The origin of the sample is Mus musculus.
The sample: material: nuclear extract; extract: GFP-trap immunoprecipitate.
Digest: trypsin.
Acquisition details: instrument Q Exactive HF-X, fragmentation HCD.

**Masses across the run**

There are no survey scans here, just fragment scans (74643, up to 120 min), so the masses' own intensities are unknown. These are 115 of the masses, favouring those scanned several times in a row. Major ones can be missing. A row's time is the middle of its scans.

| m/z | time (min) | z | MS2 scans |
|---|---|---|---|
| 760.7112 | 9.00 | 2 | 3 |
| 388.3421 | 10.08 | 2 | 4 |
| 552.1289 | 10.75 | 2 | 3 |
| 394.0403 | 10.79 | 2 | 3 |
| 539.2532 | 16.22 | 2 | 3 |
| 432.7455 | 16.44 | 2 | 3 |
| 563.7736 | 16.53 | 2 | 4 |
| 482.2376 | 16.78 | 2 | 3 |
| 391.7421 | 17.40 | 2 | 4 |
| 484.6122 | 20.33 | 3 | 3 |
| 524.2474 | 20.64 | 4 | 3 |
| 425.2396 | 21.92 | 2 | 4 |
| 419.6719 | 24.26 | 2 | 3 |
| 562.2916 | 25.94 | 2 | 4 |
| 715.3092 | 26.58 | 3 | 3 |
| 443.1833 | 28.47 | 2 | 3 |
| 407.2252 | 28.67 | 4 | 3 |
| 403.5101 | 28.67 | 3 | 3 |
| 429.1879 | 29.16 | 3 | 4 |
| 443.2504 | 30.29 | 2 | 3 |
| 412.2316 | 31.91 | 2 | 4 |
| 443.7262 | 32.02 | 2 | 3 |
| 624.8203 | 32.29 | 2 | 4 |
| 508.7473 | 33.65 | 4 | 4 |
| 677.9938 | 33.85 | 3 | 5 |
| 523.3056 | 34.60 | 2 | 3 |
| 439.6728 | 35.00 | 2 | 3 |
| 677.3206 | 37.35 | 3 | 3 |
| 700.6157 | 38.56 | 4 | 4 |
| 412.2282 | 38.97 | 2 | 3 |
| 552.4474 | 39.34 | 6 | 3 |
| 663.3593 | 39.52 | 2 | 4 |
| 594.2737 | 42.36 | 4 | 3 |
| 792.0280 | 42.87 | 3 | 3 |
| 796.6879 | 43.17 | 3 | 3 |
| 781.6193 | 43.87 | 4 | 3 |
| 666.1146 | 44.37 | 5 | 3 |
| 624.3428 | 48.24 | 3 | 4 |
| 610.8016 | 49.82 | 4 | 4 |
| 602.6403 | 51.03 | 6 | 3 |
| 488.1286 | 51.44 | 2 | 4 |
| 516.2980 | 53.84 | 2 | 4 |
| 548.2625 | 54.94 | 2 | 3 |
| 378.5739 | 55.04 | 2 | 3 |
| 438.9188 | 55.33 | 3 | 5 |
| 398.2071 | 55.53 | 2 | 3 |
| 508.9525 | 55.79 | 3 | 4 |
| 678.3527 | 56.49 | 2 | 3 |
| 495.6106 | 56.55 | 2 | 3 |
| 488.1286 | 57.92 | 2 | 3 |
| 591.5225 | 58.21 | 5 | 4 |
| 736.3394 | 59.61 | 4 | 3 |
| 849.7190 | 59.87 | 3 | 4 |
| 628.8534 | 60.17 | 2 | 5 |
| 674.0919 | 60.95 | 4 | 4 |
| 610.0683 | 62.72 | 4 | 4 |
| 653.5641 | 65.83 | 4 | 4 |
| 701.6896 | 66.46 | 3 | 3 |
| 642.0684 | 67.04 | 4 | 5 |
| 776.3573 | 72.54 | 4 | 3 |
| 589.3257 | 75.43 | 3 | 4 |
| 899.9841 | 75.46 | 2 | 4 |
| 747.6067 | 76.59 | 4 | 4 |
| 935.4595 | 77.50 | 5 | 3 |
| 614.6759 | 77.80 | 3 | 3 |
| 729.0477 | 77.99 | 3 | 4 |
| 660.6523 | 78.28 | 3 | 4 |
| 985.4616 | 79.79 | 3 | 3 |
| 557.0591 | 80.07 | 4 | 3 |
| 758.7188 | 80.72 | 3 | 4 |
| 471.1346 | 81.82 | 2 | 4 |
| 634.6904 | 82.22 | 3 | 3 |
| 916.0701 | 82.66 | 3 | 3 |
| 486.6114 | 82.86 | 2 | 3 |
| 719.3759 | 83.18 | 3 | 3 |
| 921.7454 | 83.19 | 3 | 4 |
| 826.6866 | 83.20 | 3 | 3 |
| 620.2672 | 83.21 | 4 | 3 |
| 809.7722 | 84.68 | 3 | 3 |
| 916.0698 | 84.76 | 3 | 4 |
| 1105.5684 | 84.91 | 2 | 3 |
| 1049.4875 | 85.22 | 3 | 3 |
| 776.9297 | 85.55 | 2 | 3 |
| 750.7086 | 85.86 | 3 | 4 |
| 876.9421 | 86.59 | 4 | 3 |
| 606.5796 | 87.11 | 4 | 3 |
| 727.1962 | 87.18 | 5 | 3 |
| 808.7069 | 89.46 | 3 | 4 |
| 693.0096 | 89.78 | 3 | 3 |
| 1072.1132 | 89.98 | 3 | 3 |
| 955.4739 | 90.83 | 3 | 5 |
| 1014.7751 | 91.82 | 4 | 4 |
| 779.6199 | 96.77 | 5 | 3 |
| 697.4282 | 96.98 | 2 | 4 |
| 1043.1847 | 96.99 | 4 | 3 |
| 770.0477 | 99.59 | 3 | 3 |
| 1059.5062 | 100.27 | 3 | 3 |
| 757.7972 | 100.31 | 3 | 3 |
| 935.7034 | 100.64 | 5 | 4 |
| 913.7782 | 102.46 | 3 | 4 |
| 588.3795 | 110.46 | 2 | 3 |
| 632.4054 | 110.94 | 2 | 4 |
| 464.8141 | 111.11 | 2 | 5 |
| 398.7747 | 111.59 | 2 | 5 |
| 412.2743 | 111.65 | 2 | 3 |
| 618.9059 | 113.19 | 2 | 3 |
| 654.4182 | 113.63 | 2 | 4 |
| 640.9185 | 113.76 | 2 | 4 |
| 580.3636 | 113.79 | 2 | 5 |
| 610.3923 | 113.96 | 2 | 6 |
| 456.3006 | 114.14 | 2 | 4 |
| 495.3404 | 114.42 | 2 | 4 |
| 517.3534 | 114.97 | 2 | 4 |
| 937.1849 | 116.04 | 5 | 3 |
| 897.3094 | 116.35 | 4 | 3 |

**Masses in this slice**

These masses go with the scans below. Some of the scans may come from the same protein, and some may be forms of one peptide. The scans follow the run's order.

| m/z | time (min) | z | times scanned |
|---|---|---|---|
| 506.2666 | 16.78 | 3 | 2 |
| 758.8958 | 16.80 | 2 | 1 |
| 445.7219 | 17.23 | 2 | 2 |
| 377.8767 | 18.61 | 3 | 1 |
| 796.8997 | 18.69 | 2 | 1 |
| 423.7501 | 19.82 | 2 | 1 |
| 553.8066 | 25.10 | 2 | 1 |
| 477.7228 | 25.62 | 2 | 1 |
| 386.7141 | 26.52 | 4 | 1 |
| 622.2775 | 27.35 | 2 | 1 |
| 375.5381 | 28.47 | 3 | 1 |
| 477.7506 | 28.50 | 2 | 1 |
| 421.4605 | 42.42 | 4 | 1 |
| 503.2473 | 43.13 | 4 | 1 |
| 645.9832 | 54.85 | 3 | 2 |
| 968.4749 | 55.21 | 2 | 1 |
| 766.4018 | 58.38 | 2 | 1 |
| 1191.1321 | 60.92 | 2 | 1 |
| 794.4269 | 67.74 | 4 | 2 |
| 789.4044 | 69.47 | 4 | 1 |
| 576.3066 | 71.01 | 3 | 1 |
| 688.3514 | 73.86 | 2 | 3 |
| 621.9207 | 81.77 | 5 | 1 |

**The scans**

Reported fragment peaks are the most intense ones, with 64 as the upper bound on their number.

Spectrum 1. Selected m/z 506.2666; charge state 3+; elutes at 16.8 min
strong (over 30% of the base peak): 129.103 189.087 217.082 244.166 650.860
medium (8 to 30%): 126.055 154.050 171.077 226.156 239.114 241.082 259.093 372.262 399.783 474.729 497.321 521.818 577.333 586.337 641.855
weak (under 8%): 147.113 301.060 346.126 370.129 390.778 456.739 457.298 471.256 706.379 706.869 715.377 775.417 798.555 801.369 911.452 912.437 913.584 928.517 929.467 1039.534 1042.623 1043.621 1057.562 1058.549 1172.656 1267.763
Rank 1: SEEEEDGKLKKPK
Certainty: 99%
Protein: DNA topoisomerase 1 (Top1, Q04750)
Peak assignments: y1-H2O+ 129.103, y1+ 147.113, a2+ 189.087, b2+ 217.082, y2-H2O+ 226.156, internal EE-H2O 241.082, y2+ 244.166, internal EE 259.093, b3+ 346.126, y3+ 372.262, y7++ 399.783, y8++ 457.298, y9++ 521.818, y10-H2O++ 577.333, y10++ 586.337, y11-H2O++ 641.855, y11++ 650.860, y12-H2O++ 706.379, y12-NH3++ 706.869, y12++ 715.377, y7+ 798.555, y8+ 913.584, y9+ 1042.623, y9+ isotope 1043.621

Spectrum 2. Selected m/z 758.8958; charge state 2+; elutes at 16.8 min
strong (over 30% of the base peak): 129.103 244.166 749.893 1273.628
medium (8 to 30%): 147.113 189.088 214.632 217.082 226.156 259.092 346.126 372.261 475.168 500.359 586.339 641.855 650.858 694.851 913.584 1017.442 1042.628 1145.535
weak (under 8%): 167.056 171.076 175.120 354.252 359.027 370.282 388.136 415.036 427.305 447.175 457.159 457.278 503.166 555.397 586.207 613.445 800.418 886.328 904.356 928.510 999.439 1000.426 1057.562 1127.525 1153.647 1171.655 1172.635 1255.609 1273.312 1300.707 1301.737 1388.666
Same neutral mass as scan 1, at another charge and at about the same time. Recurring here: scan 1's b3+, y1+, y2+, y3+, y8+, y9+, y10++ and y11++.
Rank 1: SEEEEDGKLKKPK
Certainty: 99%
Protein: DNA topoisomerase 1 (Top1, Q04750)
Peak assignments: y1-H2O+ 129.103, y1+ 147.113, a2+ 189.088, b2+ 217.082, y2-H2O+ 226.156, y2+ 244.166, internal EE 259.092, b3+ 346.126, y3-H2O+ 354.252, internal KLK 370.282, y3+ 372.261, internal EEE 388.136, internal GKLK 427.305, a4+ 447.175, b4-H2O+ 457.159, b4+ 475.168, y4+ 500.359, internal EEED 503.166, y10++ 586.339, y5+ 613.445, y11-H2O++ 641.855, y11++ 650.858, p-H2O++ 749.893, b8+ 904.356, y8+ 913.584, b9+ 1017.442, y9+ 1042.628, b10-H2O+ 1127.525, b10+ 1145.535, b11-H2O+ 1255.609, b11+ 1273.628, y11+ 1300.707

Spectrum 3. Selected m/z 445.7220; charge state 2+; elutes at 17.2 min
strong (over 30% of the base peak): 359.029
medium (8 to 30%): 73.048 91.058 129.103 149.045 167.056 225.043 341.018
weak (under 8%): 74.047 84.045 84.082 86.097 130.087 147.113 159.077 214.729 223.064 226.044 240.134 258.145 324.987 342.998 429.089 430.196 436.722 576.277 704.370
Rank 1: GEKDWQK
Certainty: 90%
Protein: DNA topoisomerase 1 (Top1, Q04750)
Peak assignments: E-H2O immonium 84.045, K-NH3 immonium 84.082, y1-H2O+ 129.103, y1-NH3+ 130.087, y1+ 147.113, a2+ 159.077, y2-NH3+ 258.145, b4+ 430.196, p-H2O++ 436.722, y4+ 576.277, y5+ 704.370

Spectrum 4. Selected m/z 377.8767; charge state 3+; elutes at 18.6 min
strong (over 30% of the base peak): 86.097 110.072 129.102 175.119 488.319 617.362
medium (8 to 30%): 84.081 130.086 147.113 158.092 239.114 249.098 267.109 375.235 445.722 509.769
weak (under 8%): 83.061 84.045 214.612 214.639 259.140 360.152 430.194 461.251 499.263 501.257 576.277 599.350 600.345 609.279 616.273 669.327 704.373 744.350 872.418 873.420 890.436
Compared with scan 3, the neutral mass is about 241.18 Da heavier. Shared peaks include that scan's y1+, y4+ and y5+.
Rank 1: IKGEKDWQK
Certainty: 99%
Protein: DNA topoisomerase 1 (Top1, Q04750)
Peak assignments: E-H2O immonium 84.045, K-NH3 immonium 84.081, L/I immonium 86.097, y1-H2O+ 129.102, y1-NH3+ 130.086, y1+ 147.113, y7++ 445.722, y3+ 461.251, y8-NH3++ 501.257, y8++ 509.769, y4+ 576.277, y5+ 704.373, y7-H2O+ 872.418, y7-H2O+ isotope 873.420, y7+ 890.436

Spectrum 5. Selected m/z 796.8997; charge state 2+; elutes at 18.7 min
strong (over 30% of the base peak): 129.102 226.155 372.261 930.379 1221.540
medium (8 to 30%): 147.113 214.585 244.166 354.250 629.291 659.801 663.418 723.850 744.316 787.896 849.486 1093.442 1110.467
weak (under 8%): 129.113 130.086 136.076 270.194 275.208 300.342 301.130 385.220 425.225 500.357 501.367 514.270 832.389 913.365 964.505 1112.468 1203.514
Rank 1: LRDEDDADYKPKK
Certainty: 99%
Protein: DNA topoisomerase 1 (Top1, Q04750)
Peak assignments: y1-H2O+ 129.102, R immonium 129.113, y1-NH3+ 130.086, Y immonium 136.076, y1+ 147.113, internal KP 226.155, b2+ 270.194, y2+ 275.208, y3-H2O+ 354.250, y3+ 372.261, b3+ 385.220, y4+ 500.357, b5+ 629.291, b11++ 659.801, y5+ 663.418, b12++ 723.850, b6+ 744.316, p-H2O++ 787.896, y7+ 849.486, b8+ 930.379, y8+ 964.505, b9+ 1093.442, b10+ 1221.540

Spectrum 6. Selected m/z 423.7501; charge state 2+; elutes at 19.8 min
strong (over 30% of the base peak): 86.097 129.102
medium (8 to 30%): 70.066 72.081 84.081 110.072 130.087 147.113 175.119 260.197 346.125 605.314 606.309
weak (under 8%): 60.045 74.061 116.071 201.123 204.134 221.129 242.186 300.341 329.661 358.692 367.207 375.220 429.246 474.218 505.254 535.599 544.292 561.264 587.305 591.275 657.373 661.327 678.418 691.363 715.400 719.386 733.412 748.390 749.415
Rank 1: IKTEDIK
Certainty: 98%
Protein: DNA topoisomerase 1 (Top1, Q04750)
Peak assignments: T immonium 74.061, K-NH3 immonium 84.081, L/I immonium 86.097, y1-H2O+ 129.102, y1-NH3+ 130.087, y1+ 147.113, b2+ 242.186, y2+ 260.197, internal TED 346.125, y6-NH3++ 358.692, y6++ 367.207, y3+ 375.220, internal KTED 474.218, b5+ 587.305, y5+ 605.314, y6-H2O+ 715.400, y6+ 733.412

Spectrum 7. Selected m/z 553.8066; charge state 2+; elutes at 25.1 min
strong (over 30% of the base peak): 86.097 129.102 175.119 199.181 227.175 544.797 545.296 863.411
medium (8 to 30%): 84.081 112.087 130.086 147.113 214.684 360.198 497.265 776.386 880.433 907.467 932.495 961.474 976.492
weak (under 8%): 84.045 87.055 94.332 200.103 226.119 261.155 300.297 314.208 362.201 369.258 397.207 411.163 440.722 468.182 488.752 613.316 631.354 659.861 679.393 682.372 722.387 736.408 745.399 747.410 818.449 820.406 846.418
Rank 1: ILSYNRANR
Certainty: 99%
Protein: DNA topoisomerase 1 (Top1, Q04750)
Peak assignments: L/I immonium 86.097, N immonium 87.055, R-NH3 immonium 112.087, y1+ 175.119, a2+ 199.181, b2+ 227.175, b3+ 314.208, y3+ 360.198, y6++ 397.207, y7++ 440.722, y8-NH3++ 488.752, y8++ 497.265, p-H2O++ 544.797, p-NH3++ 545.296, y5-NH3+ 613.316, b6+ 747.410, y6-NH3+ 776.386, b7+ 818.449, y7-NH3+ 863.411, y7+ 880.433, b8+ 932.495, y8-NH3+ 976.492

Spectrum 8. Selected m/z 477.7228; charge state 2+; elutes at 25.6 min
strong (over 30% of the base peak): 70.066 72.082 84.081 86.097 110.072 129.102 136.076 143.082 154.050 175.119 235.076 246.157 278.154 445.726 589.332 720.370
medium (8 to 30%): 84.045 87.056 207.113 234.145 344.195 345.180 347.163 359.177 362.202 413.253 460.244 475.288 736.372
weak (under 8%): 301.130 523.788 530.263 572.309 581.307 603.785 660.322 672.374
Rank 1: SM(+15.99)MNLQSK
Certainty: 99%
Protein: DNA topoisomerase 1 (Top1, Q04750)
Peak assignments: Q-NH3 immonium 84.045, K-NH3 immonium 84.081, L/I immonium 86.097, N immonium 87.056, y1-H2O+ 129.102, y2+ 234.145, b2+ 235.076, y3-H2O+ 344.195, y3-NH3+ 345.180, internal MNL 359.177, y3+ 362.202, p-CH4SO++ 445.726, y4+ 475.288, y5-NH3+ 572.309, y5+ 589.332, y6+ 720.370

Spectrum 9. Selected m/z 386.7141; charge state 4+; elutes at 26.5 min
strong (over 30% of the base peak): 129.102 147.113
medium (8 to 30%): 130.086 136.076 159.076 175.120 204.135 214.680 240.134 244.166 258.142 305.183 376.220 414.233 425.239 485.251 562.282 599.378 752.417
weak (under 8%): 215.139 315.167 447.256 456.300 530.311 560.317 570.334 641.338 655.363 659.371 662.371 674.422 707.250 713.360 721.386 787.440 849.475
Rank 1: DAKVPSPPPGHKWK
Certainty: 90%
Protein: DNA topoisomerase 1 (Top1, Q04750)
Peak assignments: y1-H2O+ 129.102, y1-NH3+ 130.086, y1+ 147.113, a2+ 159.076, b3+ 315.167, b4+ 414.233, y7++ 425.239, y5+ 655.363, y6+ 752.417, y7+ 849.475

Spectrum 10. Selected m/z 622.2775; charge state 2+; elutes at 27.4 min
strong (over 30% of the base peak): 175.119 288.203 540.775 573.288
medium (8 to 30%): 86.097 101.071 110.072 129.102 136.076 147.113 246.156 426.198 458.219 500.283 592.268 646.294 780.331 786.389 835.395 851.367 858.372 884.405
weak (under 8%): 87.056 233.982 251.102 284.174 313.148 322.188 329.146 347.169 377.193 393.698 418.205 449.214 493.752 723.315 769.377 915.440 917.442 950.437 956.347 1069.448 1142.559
Rank 1: not identified

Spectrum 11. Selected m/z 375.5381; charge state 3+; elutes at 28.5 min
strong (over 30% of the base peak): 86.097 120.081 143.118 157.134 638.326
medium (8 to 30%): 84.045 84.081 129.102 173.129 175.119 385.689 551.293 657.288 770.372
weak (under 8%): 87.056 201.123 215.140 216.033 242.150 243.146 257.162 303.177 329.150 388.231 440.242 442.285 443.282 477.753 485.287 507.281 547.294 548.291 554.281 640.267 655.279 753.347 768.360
Rank 1: AVAILCNHQR
Certainty: 99%
Protein: DNA topoisomerase 1 (Top1, Q04750)
Peak assignments: Q-NH3 immonium 84.045, L/I immonium 86.097, N immonium 87.056, a2+ 143.118, y1+ 175.119, b3+ 242.150, y2+ 303.177, y5++ 329.150, y6++ 385.689, y3+ 440.242, y8++ 477.753, y4+ 554.281, y5-NH3+ 640.267, y5+ 657.288, y6-NH3+ 753.347, y6+ 770.372

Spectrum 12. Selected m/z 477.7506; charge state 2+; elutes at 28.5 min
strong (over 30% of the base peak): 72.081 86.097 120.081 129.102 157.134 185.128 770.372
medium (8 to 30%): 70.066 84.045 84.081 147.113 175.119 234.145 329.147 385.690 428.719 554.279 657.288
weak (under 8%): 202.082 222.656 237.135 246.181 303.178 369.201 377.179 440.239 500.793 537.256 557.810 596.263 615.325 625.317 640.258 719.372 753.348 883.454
Against scan 11, the neutral mass is about 170.11 Da lighter. Recurring here: that scan's y1+, y2+, y3+, y4+, y5+, y5++, y6+ and y6++.
Rank 1: AILCNHQR
Certainty: 99%
Protein: DNA topoisomerase 1 (Top1, Q04750)
Peak assignments: Q-NH3 immonium 84.045, L/I immonium 86.097, a2+ 157.134, y1+ 175.119, b2+ 185.128, y2+ 303.178, y5++ 329.147, y6-NH3++ 377.179, y6++ 385.690, y3+ 440.239, y4-NH3+ 537.256, y4+ 554.279, y5-NH3+ 640.258, y5+ 657.288, y6-NH3+ 753.348, y6+ 770.372, y7+ 883.454

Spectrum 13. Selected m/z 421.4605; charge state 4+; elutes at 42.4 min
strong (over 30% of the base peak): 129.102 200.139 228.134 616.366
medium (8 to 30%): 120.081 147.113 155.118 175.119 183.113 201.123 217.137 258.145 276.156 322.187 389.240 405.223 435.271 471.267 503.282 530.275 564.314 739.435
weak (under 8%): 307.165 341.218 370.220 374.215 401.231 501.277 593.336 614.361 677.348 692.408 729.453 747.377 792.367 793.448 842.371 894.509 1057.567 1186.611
Rank 1: MLDHEYTTKEIFR
Certainty: 99%
Protein: DNA topoisomerase 1 (Top1, Q04750)
Peak assignments: F immonium 120.081, y1+ 175.119, a2+ 217.137, y2+ 322.187, y3+ 435.271, y4+ 564.314, y5+ 692.408, y7+ 894.509, y8+ 1057.567, y9+ 1186.611
Likely interfering peptide: RMLEFDPAQR (3+, m/z 421.55): y3+ 374.215, b3+ 401.231, y4+ 471.267, b4+ 530.275, b5+ 677.348, b6+ 792.367

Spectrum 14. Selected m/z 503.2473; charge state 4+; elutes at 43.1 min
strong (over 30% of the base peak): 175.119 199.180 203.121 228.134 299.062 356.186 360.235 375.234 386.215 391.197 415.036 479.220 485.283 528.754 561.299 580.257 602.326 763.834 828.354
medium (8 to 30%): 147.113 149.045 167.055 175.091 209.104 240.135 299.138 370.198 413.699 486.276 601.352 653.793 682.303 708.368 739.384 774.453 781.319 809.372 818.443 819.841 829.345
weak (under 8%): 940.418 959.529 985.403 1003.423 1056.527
Rank 1: LLKEYGFCVMDNHRER
Certainty: 99%
Protein: DNA topoisomerase 1 (Top1, Q04750)
Peak assignments: y1+ 175.119, a2+ 199.180, y5++ 356.186, y6++ 413.699, y7++ 479.220, y8++ 528.754, y9++ 580.257, y10++ 653.793, y11++ 682.303, y12++ 763.834, y6-NH3+ 809.372, y13-NH3++ 819.841, y13++ 828.354

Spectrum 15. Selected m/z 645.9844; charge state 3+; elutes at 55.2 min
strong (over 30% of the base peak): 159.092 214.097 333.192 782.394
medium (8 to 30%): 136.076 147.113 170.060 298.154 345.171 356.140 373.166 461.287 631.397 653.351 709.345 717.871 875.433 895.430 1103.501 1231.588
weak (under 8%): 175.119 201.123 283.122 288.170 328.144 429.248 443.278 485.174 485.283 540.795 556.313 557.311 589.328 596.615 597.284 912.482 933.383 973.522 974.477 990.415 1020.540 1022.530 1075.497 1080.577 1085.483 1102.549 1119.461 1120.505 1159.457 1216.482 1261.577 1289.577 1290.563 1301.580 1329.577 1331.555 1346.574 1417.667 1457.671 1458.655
Rank 1: WWEEERYPEGIKWK
Certainty: 99%
Protein: DNA topoisomerase 1 (Top1, Q04750)
Peak assignments: Y immonium 136.076, y1+ 147.113, W immonium 159.092, y2+ 333.192, a2+ 345.171, b2+ 373.166, y7++ 429.248, y3-H2O+ 443.278, y3+ 461.287, internal GIKW 485.283, y5+ 631.397, y10++ 653.351, y11++ 717.871, y12++ 782.394, y13++ 875.433

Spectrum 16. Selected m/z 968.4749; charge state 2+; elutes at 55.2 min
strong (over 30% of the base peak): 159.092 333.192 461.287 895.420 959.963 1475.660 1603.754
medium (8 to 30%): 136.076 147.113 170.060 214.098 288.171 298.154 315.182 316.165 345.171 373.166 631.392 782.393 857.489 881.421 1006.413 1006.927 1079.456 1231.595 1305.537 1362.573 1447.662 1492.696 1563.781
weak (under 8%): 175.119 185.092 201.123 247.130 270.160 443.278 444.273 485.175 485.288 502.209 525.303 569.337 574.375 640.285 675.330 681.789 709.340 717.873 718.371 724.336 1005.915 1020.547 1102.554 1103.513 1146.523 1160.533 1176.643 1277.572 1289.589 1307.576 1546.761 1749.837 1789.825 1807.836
The same neutral mass as scan 15, in a different charge state and at about the same time. The peaks in common include that scan's b2+, y1+, y2+, y3+, y5+, y11++ and y12++.
Rank 1: WWEEERYPEGIKWK
Certainty: 99%
Protein: DNA topoisomerase 1 (Top1, Q04750)
Peak assignments: Y immonium 136.076, y1+ 147.113, W immonium 159.092, y2-H2O+ 315.182, y2-NH3+ 316.165, y2+ 333.192, a2+ 345.171, b2+ 373.166, y3-H2O+ 443.278, y3+ 461.287, internal GIKW 485.288, b3+ 502.209, internal PEGIK 525.303, y4+ 574.375, y5+ 631.392, b10++ 681.789, y11++ 717.873, y11++ isotope 718.371, y12++ 782.393, y7+ 857.489, b13++ 895.420, p-NH3++ 959.963, y8+ 1020.547, b7+ 1079.456, y9+ 1176.643, b10+ 1362.573, a11+ 1447.662, b11+ 1475.660, y12-NH3+ 1546.761, y12+ 1563.781, b12+ 1603.754, b13+ 1789.825

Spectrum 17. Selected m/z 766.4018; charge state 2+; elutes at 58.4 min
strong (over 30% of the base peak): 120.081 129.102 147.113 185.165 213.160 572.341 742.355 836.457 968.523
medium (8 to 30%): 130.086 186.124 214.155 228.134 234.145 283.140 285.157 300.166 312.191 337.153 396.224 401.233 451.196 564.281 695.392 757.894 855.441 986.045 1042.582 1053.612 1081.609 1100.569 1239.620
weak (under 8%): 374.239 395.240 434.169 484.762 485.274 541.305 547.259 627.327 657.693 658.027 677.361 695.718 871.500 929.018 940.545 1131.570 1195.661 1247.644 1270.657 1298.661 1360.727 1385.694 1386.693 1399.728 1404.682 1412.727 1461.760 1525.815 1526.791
Rank 1: RIMPEDIIINCSK
Certainty: 99%
Protein: DNA topoisomerase 1 (Top1, Q04750)
Peak assignments: y1-H2O+ 129.102, y1-NH3+ 130.086, y1+ 147.113, y2+ 234.145, y3+ 337.153, b3+ 401.233, y4-NH3+ 434.169, y4+ 451.196, b8++ 484.762, b9++ 541.305, y5-NH3+ 547.259, y5+ 564.281, b5+ 627.327, y6+ 677.361, b6+ 742.355, p-NH3++ 757.894, b7+ 855.441, b8+ 968.523, a9+ 1053.612, b9+ 1081.609, y10+ 1131.570, b10+ 1195.661, a11+ 1270.657, b11+ 1298.661, b12+ 1385.694, b12+ isotope 1386.693
Likely interfering peptide: LVINGKPITIFQERDPTNIK (3+, m/z 766.11): b2+ 213.160, y3+ 374.239, y5+ 572.341, y9+ 1100.569, y10+ 1247.644, y11+ 1360.727, y12+ 1461.760

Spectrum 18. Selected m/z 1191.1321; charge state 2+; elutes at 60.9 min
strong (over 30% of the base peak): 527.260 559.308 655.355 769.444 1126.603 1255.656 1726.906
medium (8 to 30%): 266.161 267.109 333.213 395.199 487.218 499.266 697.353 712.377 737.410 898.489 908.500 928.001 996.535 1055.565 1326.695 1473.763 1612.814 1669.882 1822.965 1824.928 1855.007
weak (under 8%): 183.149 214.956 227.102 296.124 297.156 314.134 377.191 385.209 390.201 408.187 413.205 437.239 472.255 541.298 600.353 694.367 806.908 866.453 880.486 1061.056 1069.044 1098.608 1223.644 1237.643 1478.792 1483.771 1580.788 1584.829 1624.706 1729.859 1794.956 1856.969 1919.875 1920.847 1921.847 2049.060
Rank 1: FLEHKGPVFAPPYEPLPESVK
Certainty: 99%
Protein: DNA topoisomerase 1 (Top1, Q04750)
Peak assignments: internal EP 227.102, internal HK 266.161, internal EH 267.109, internal PES-H2O 296.124, internal PES 314.134, y3+ 333.213, b3+ 390.201, internal PESV 413.205, internal EPLP 437.239, internal PPYE 487.218, a4+ 499.266, b4+ 527.260, y5-H2O+ 541.298, y5+ 559.308, b5+ 655.355, b6-H2O+ 694.367, internal PPYEPL 697.353, b6+ 712.377, y7+ 769.444, b14++ 806.908, y8-H2O+ 880.486, y8+ 898.489, b8+ 908.500, y17++ 928.001, y18++ 996.535, b9+ 1055.565, y19++ 1061.056, a10+ 1098.608, b10+ 1126.603, b11+ 1223.644, y11-H2O+ 1237.643, y11+ 1255.656, y12+ 1326.695, y13+ 1473.763, b13+ 1483.771, a14+ 1584.829, b14+ 1612.814, y15+ 1669.882, y16+ 1726.906, a16+ 1794.956, b16+ 1822.965, y17+ 1855.007, b18+ 2049.060

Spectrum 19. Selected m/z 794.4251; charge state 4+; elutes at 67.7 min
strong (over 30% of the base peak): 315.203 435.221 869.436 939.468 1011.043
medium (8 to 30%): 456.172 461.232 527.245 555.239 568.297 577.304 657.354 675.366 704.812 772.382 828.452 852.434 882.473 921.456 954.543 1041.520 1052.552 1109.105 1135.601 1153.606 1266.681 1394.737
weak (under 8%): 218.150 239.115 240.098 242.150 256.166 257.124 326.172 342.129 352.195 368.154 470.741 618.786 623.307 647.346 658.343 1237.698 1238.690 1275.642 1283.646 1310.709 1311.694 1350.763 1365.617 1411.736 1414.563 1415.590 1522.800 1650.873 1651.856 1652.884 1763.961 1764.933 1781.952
Rank 1: VFRTYNASITLQQQLKELTAPDENVPAK
Certainty: 99%
Protein: DNA topoisomerase 1 (Top1, Q04750)
Peak assignments: y2+ 218.150, internal LQ 242.150, internal QQ 257.124, y3+ 315.203, internal PDE 342.129, y8++ 435.221, internal PDEN 456.172, b8-H2O++ 461.232, y9++ 470.741, internal PDENV 555.239, b10-H2O++ 568.297, b10++ 577.304, y6+ 657.354, y7+ 772.382, b7+ 852.434, y8+ 869.436, b15++ 882.473, b8-H2O+ 921.456, b8+ 939.468, b17++ 1011.043, y10+ 1041.520, b9+ 1052.552, b19-H2O++ 1109.105, b10+ 1153.606, a11+ 1238.690, b11+ 1266.681, y12+ 1283.646, b12+ 1394.737, y13+ 1411.736, b13+ 1522.800, y15+ 1652.884

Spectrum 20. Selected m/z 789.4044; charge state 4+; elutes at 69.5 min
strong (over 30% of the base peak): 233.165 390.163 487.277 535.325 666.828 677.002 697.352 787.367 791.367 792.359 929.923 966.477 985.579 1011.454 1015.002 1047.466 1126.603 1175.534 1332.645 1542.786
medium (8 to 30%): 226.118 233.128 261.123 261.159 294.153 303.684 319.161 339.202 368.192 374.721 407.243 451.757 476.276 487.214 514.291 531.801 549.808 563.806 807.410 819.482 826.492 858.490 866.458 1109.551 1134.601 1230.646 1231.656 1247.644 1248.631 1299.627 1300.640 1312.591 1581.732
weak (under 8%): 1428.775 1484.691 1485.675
Compared with scan 18, the neutral mass is about 773.34 Da heavier. The peaks in common include scan 18's b10+. Shifted by that mass: that scan's y5+ to 1332.645 (y11+ here), y7+ to 1542.786 (y13+ here).
Rank 1: FLEHKGPVFAPPYEPLPESVKFYYDGK
Certainty: 90%
Protein: DNA topoisomerase 1 (Top1, Q04750)
Peak assignments: a2+ 233.165, b2+ 261.159, y3+ 319.161, internal PYE 390.163, b10++ 563.806, y11++ 666.828, y17+++ 677.002, internal PPYEPL 697.352, y6+ 792.359, y16++ 966.477, y17++ 1015.002, b10+ 1126.603, y11+ 1332.645, y13+ 1542.786

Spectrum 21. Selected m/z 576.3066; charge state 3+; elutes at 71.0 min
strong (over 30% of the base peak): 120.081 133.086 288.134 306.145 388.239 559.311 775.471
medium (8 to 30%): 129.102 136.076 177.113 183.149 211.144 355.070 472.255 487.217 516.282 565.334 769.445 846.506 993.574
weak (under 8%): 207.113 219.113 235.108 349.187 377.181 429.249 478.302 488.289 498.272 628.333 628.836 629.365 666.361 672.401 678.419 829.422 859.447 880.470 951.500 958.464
Relative to scan 18, this peptide measures about 654.35 Da lighter. The peaks in common include that scan's y5+ and y7+. Shifted by that mass: scan 18's b10+ to 472.255 (b5+ here), b13+ to 829.422 (b8+ here), b14+ to 958.464 (b9+ here).
Rank 1: GPVFAPPYEPLPESVK
Certainty: 90%
Protein: DNA topoisomerase 1 (Top1, Q04750)
Peak assignments: F immonium 120.081, y1-H2O+ 129.102, Y immonium 136.076, b5+ 472.255, internal PPYE 487.217, y5+ 559.311, y11++ 628.333, y11++ isotope 628.836, b7+ 666.361, y6+ 672.401, y7+ 769.445, b8+ 829.422, y8-H2O+ 880.470, b9+ 958.464
Likely interfering peptide: ASFAPISFAIK (2+, m/z 576.33): b3+ 306.145, b4+ 377.181, y4+ 478.302, y5+ 565.334, y6+ 678.419, y7+ 775.471, y8+ 846.506, y9+ 993.574

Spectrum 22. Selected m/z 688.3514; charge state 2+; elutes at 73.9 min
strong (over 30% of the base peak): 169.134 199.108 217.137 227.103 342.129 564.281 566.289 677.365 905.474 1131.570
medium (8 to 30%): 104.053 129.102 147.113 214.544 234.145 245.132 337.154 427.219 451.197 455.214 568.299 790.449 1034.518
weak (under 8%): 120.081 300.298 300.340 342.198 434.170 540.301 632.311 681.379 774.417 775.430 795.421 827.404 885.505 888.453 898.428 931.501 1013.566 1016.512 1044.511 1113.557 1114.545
Compared with scan 17, the neutral mass is about 156.10 Da lighter. Shared peaks include scan 17's y1+, y2+, y3+, y4+, y5+, y6+ and y10+. Shifted by that mass: that scan's b3+ to 245.132 (b2+ here).
Rank 1: IMPEDIIINCSK
Certainty: 99%
Protein: DNA topoisomerase 1 (Top1, Q04750)
Peak assignments: M immonium 104.053, y1-H2O+ 129.102, y1+ 147.113, internal PE-CO 199.108, a2+ 217.137, internal PE 227.103, y2+ 234.145, b2+ 245.132, y3+ 337.154, internal PED 342.129, y4-NH3+ 434.170, y4+ 451.197, internal PEDI 455.214, y5+ 564.281, y10++ 566.289, internal PEDII 568.299, y6+ 677.365, internal PEDIII 681.379, y7+ 790.449, y8-NH3+ 888.453, y8+ 905.474, y9-H2O+ 1016.512, y9+ 1034.518, y10-H2O+ 1113.557, y10-NH3+ 1114.545, y10+ 1131.570

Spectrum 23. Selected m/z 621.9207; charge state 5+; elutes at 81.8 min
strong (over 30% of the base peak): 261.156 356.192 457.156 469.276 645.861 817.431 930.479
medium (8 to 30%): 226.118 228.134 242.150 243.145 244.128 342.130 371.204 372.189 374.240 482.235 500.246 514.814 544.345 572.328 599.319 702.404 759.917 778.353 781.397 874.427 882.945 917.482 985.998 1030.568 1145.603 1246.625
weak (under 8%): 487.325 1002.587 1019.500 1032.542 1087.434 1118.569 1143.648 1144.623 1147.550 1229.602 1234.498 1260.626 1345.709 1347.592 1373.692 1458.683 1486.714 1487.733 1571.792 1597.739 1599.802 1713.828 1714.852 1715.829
Rank 1: NLQLFMENKQPEDDLFDRLNTGILNK
Certainty: 99%
Protein: DNA topoisomerase 1 (Top1, Q04750)
Peak assignments: internal QP 226.118, b2+ 228.134, internal LQ 242.150, y2-H2O+ 243.145, y2-NH3+ 244.128, y2+ 261.156, internal PED 342.130, b3+ 356.192, internal NKQ 371.204, internal ENK 372.189, y3+ 374.240, internal PEDD 457.156, b4+ 469.276, y4+ 487.325, internal ENKQ 500.246, y9++ 514.814, y5+ 544.345, y10++ 572.328, b5-NH3+ 599.319, y11++ 645.861, y12++ 702.404, y13++ 759.917, y14++ 817.431, y16++ 930.479, y17-NH3++ 985.998, b9+ 1118.569, y10+ 1143.648, b10-NH3+ 1229.602, b10+ 1246.625

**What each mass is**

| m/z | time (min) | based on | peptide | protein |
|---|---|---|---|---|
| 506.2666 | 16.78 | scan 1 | SEEEEDGKLKKPK | Top1 |
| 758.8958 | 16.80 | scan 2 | SEEEEDGKLKKPK | Top1 |
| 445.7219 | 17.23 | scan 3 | GEKDWQK | Top1 |
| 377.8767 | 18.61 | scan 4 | IKGEKDWQK | Top1 |
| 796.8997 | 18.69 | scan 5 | LRDEDDADYKPKK | Top1 |
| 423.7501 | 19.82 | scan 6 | IKTEDIK | Top1 |
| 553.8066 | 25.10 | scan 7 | ILSYNRANR | Top1 |
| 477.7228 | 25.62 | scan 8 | SM(+15.99)MNLQSK | Top1 |
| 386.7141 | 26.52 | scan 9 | DAKVPSPPPGHKWK | Top1 |
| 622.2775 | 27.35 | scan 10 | unassigned | - |
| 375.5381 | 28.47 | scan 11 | AVAILCNHQR | Top1 |
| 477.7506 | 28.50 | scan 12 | AILCNHQR | Top1 |
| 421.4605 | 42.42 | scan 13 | MLDHEYTTKEIFR | Top1 |
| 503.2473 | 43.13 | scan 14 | LLKEYGFCVMDNHRER | Top1 |
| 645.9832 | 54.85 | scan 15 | WWEEERYPEGIKWK | Top1 |
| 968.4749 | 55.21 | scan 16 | WWEEERYPEGIKWK | Top1 |
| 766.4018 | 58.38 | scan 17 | RIMPEDIIINCSK | Top1 |
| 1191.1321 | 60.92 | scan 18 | FLEHKGPVFAPPYEPLPESVK | Top1 |
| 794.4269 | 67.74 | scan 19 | VFRTYNASITLQQQLKELTAPDENVPAK | Top1 |
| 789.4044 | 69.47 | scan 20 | FLEHKGPVFAPPYEPLPESVKFYYDGK | Top1 |
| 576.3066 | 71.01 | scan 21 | GPVFAPPYEPLPESVK | Top1 |
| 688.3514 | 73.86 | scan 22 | IMPEDIIINCSK | Top1 |
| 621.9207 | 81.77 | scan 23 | NLQLFMENKQPEDDLFDRLNTGILNK | Top1 |

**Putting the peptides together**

- Scans 1, 2, 3, 4, 5, 6, 7, 8, 9, 11, 12, 13, 14, 15, 16, 17, 18, 19, 20, 21, 22 and 23: 20 peptides of DNA topoisomerase 1 (Top1, Q04750). These scans cover residues 141-160, 167-179, 207-247, 265-277, 336-351, 378-404, 437-445, 552-577, 590-636 and 645-652 of its 767 residues.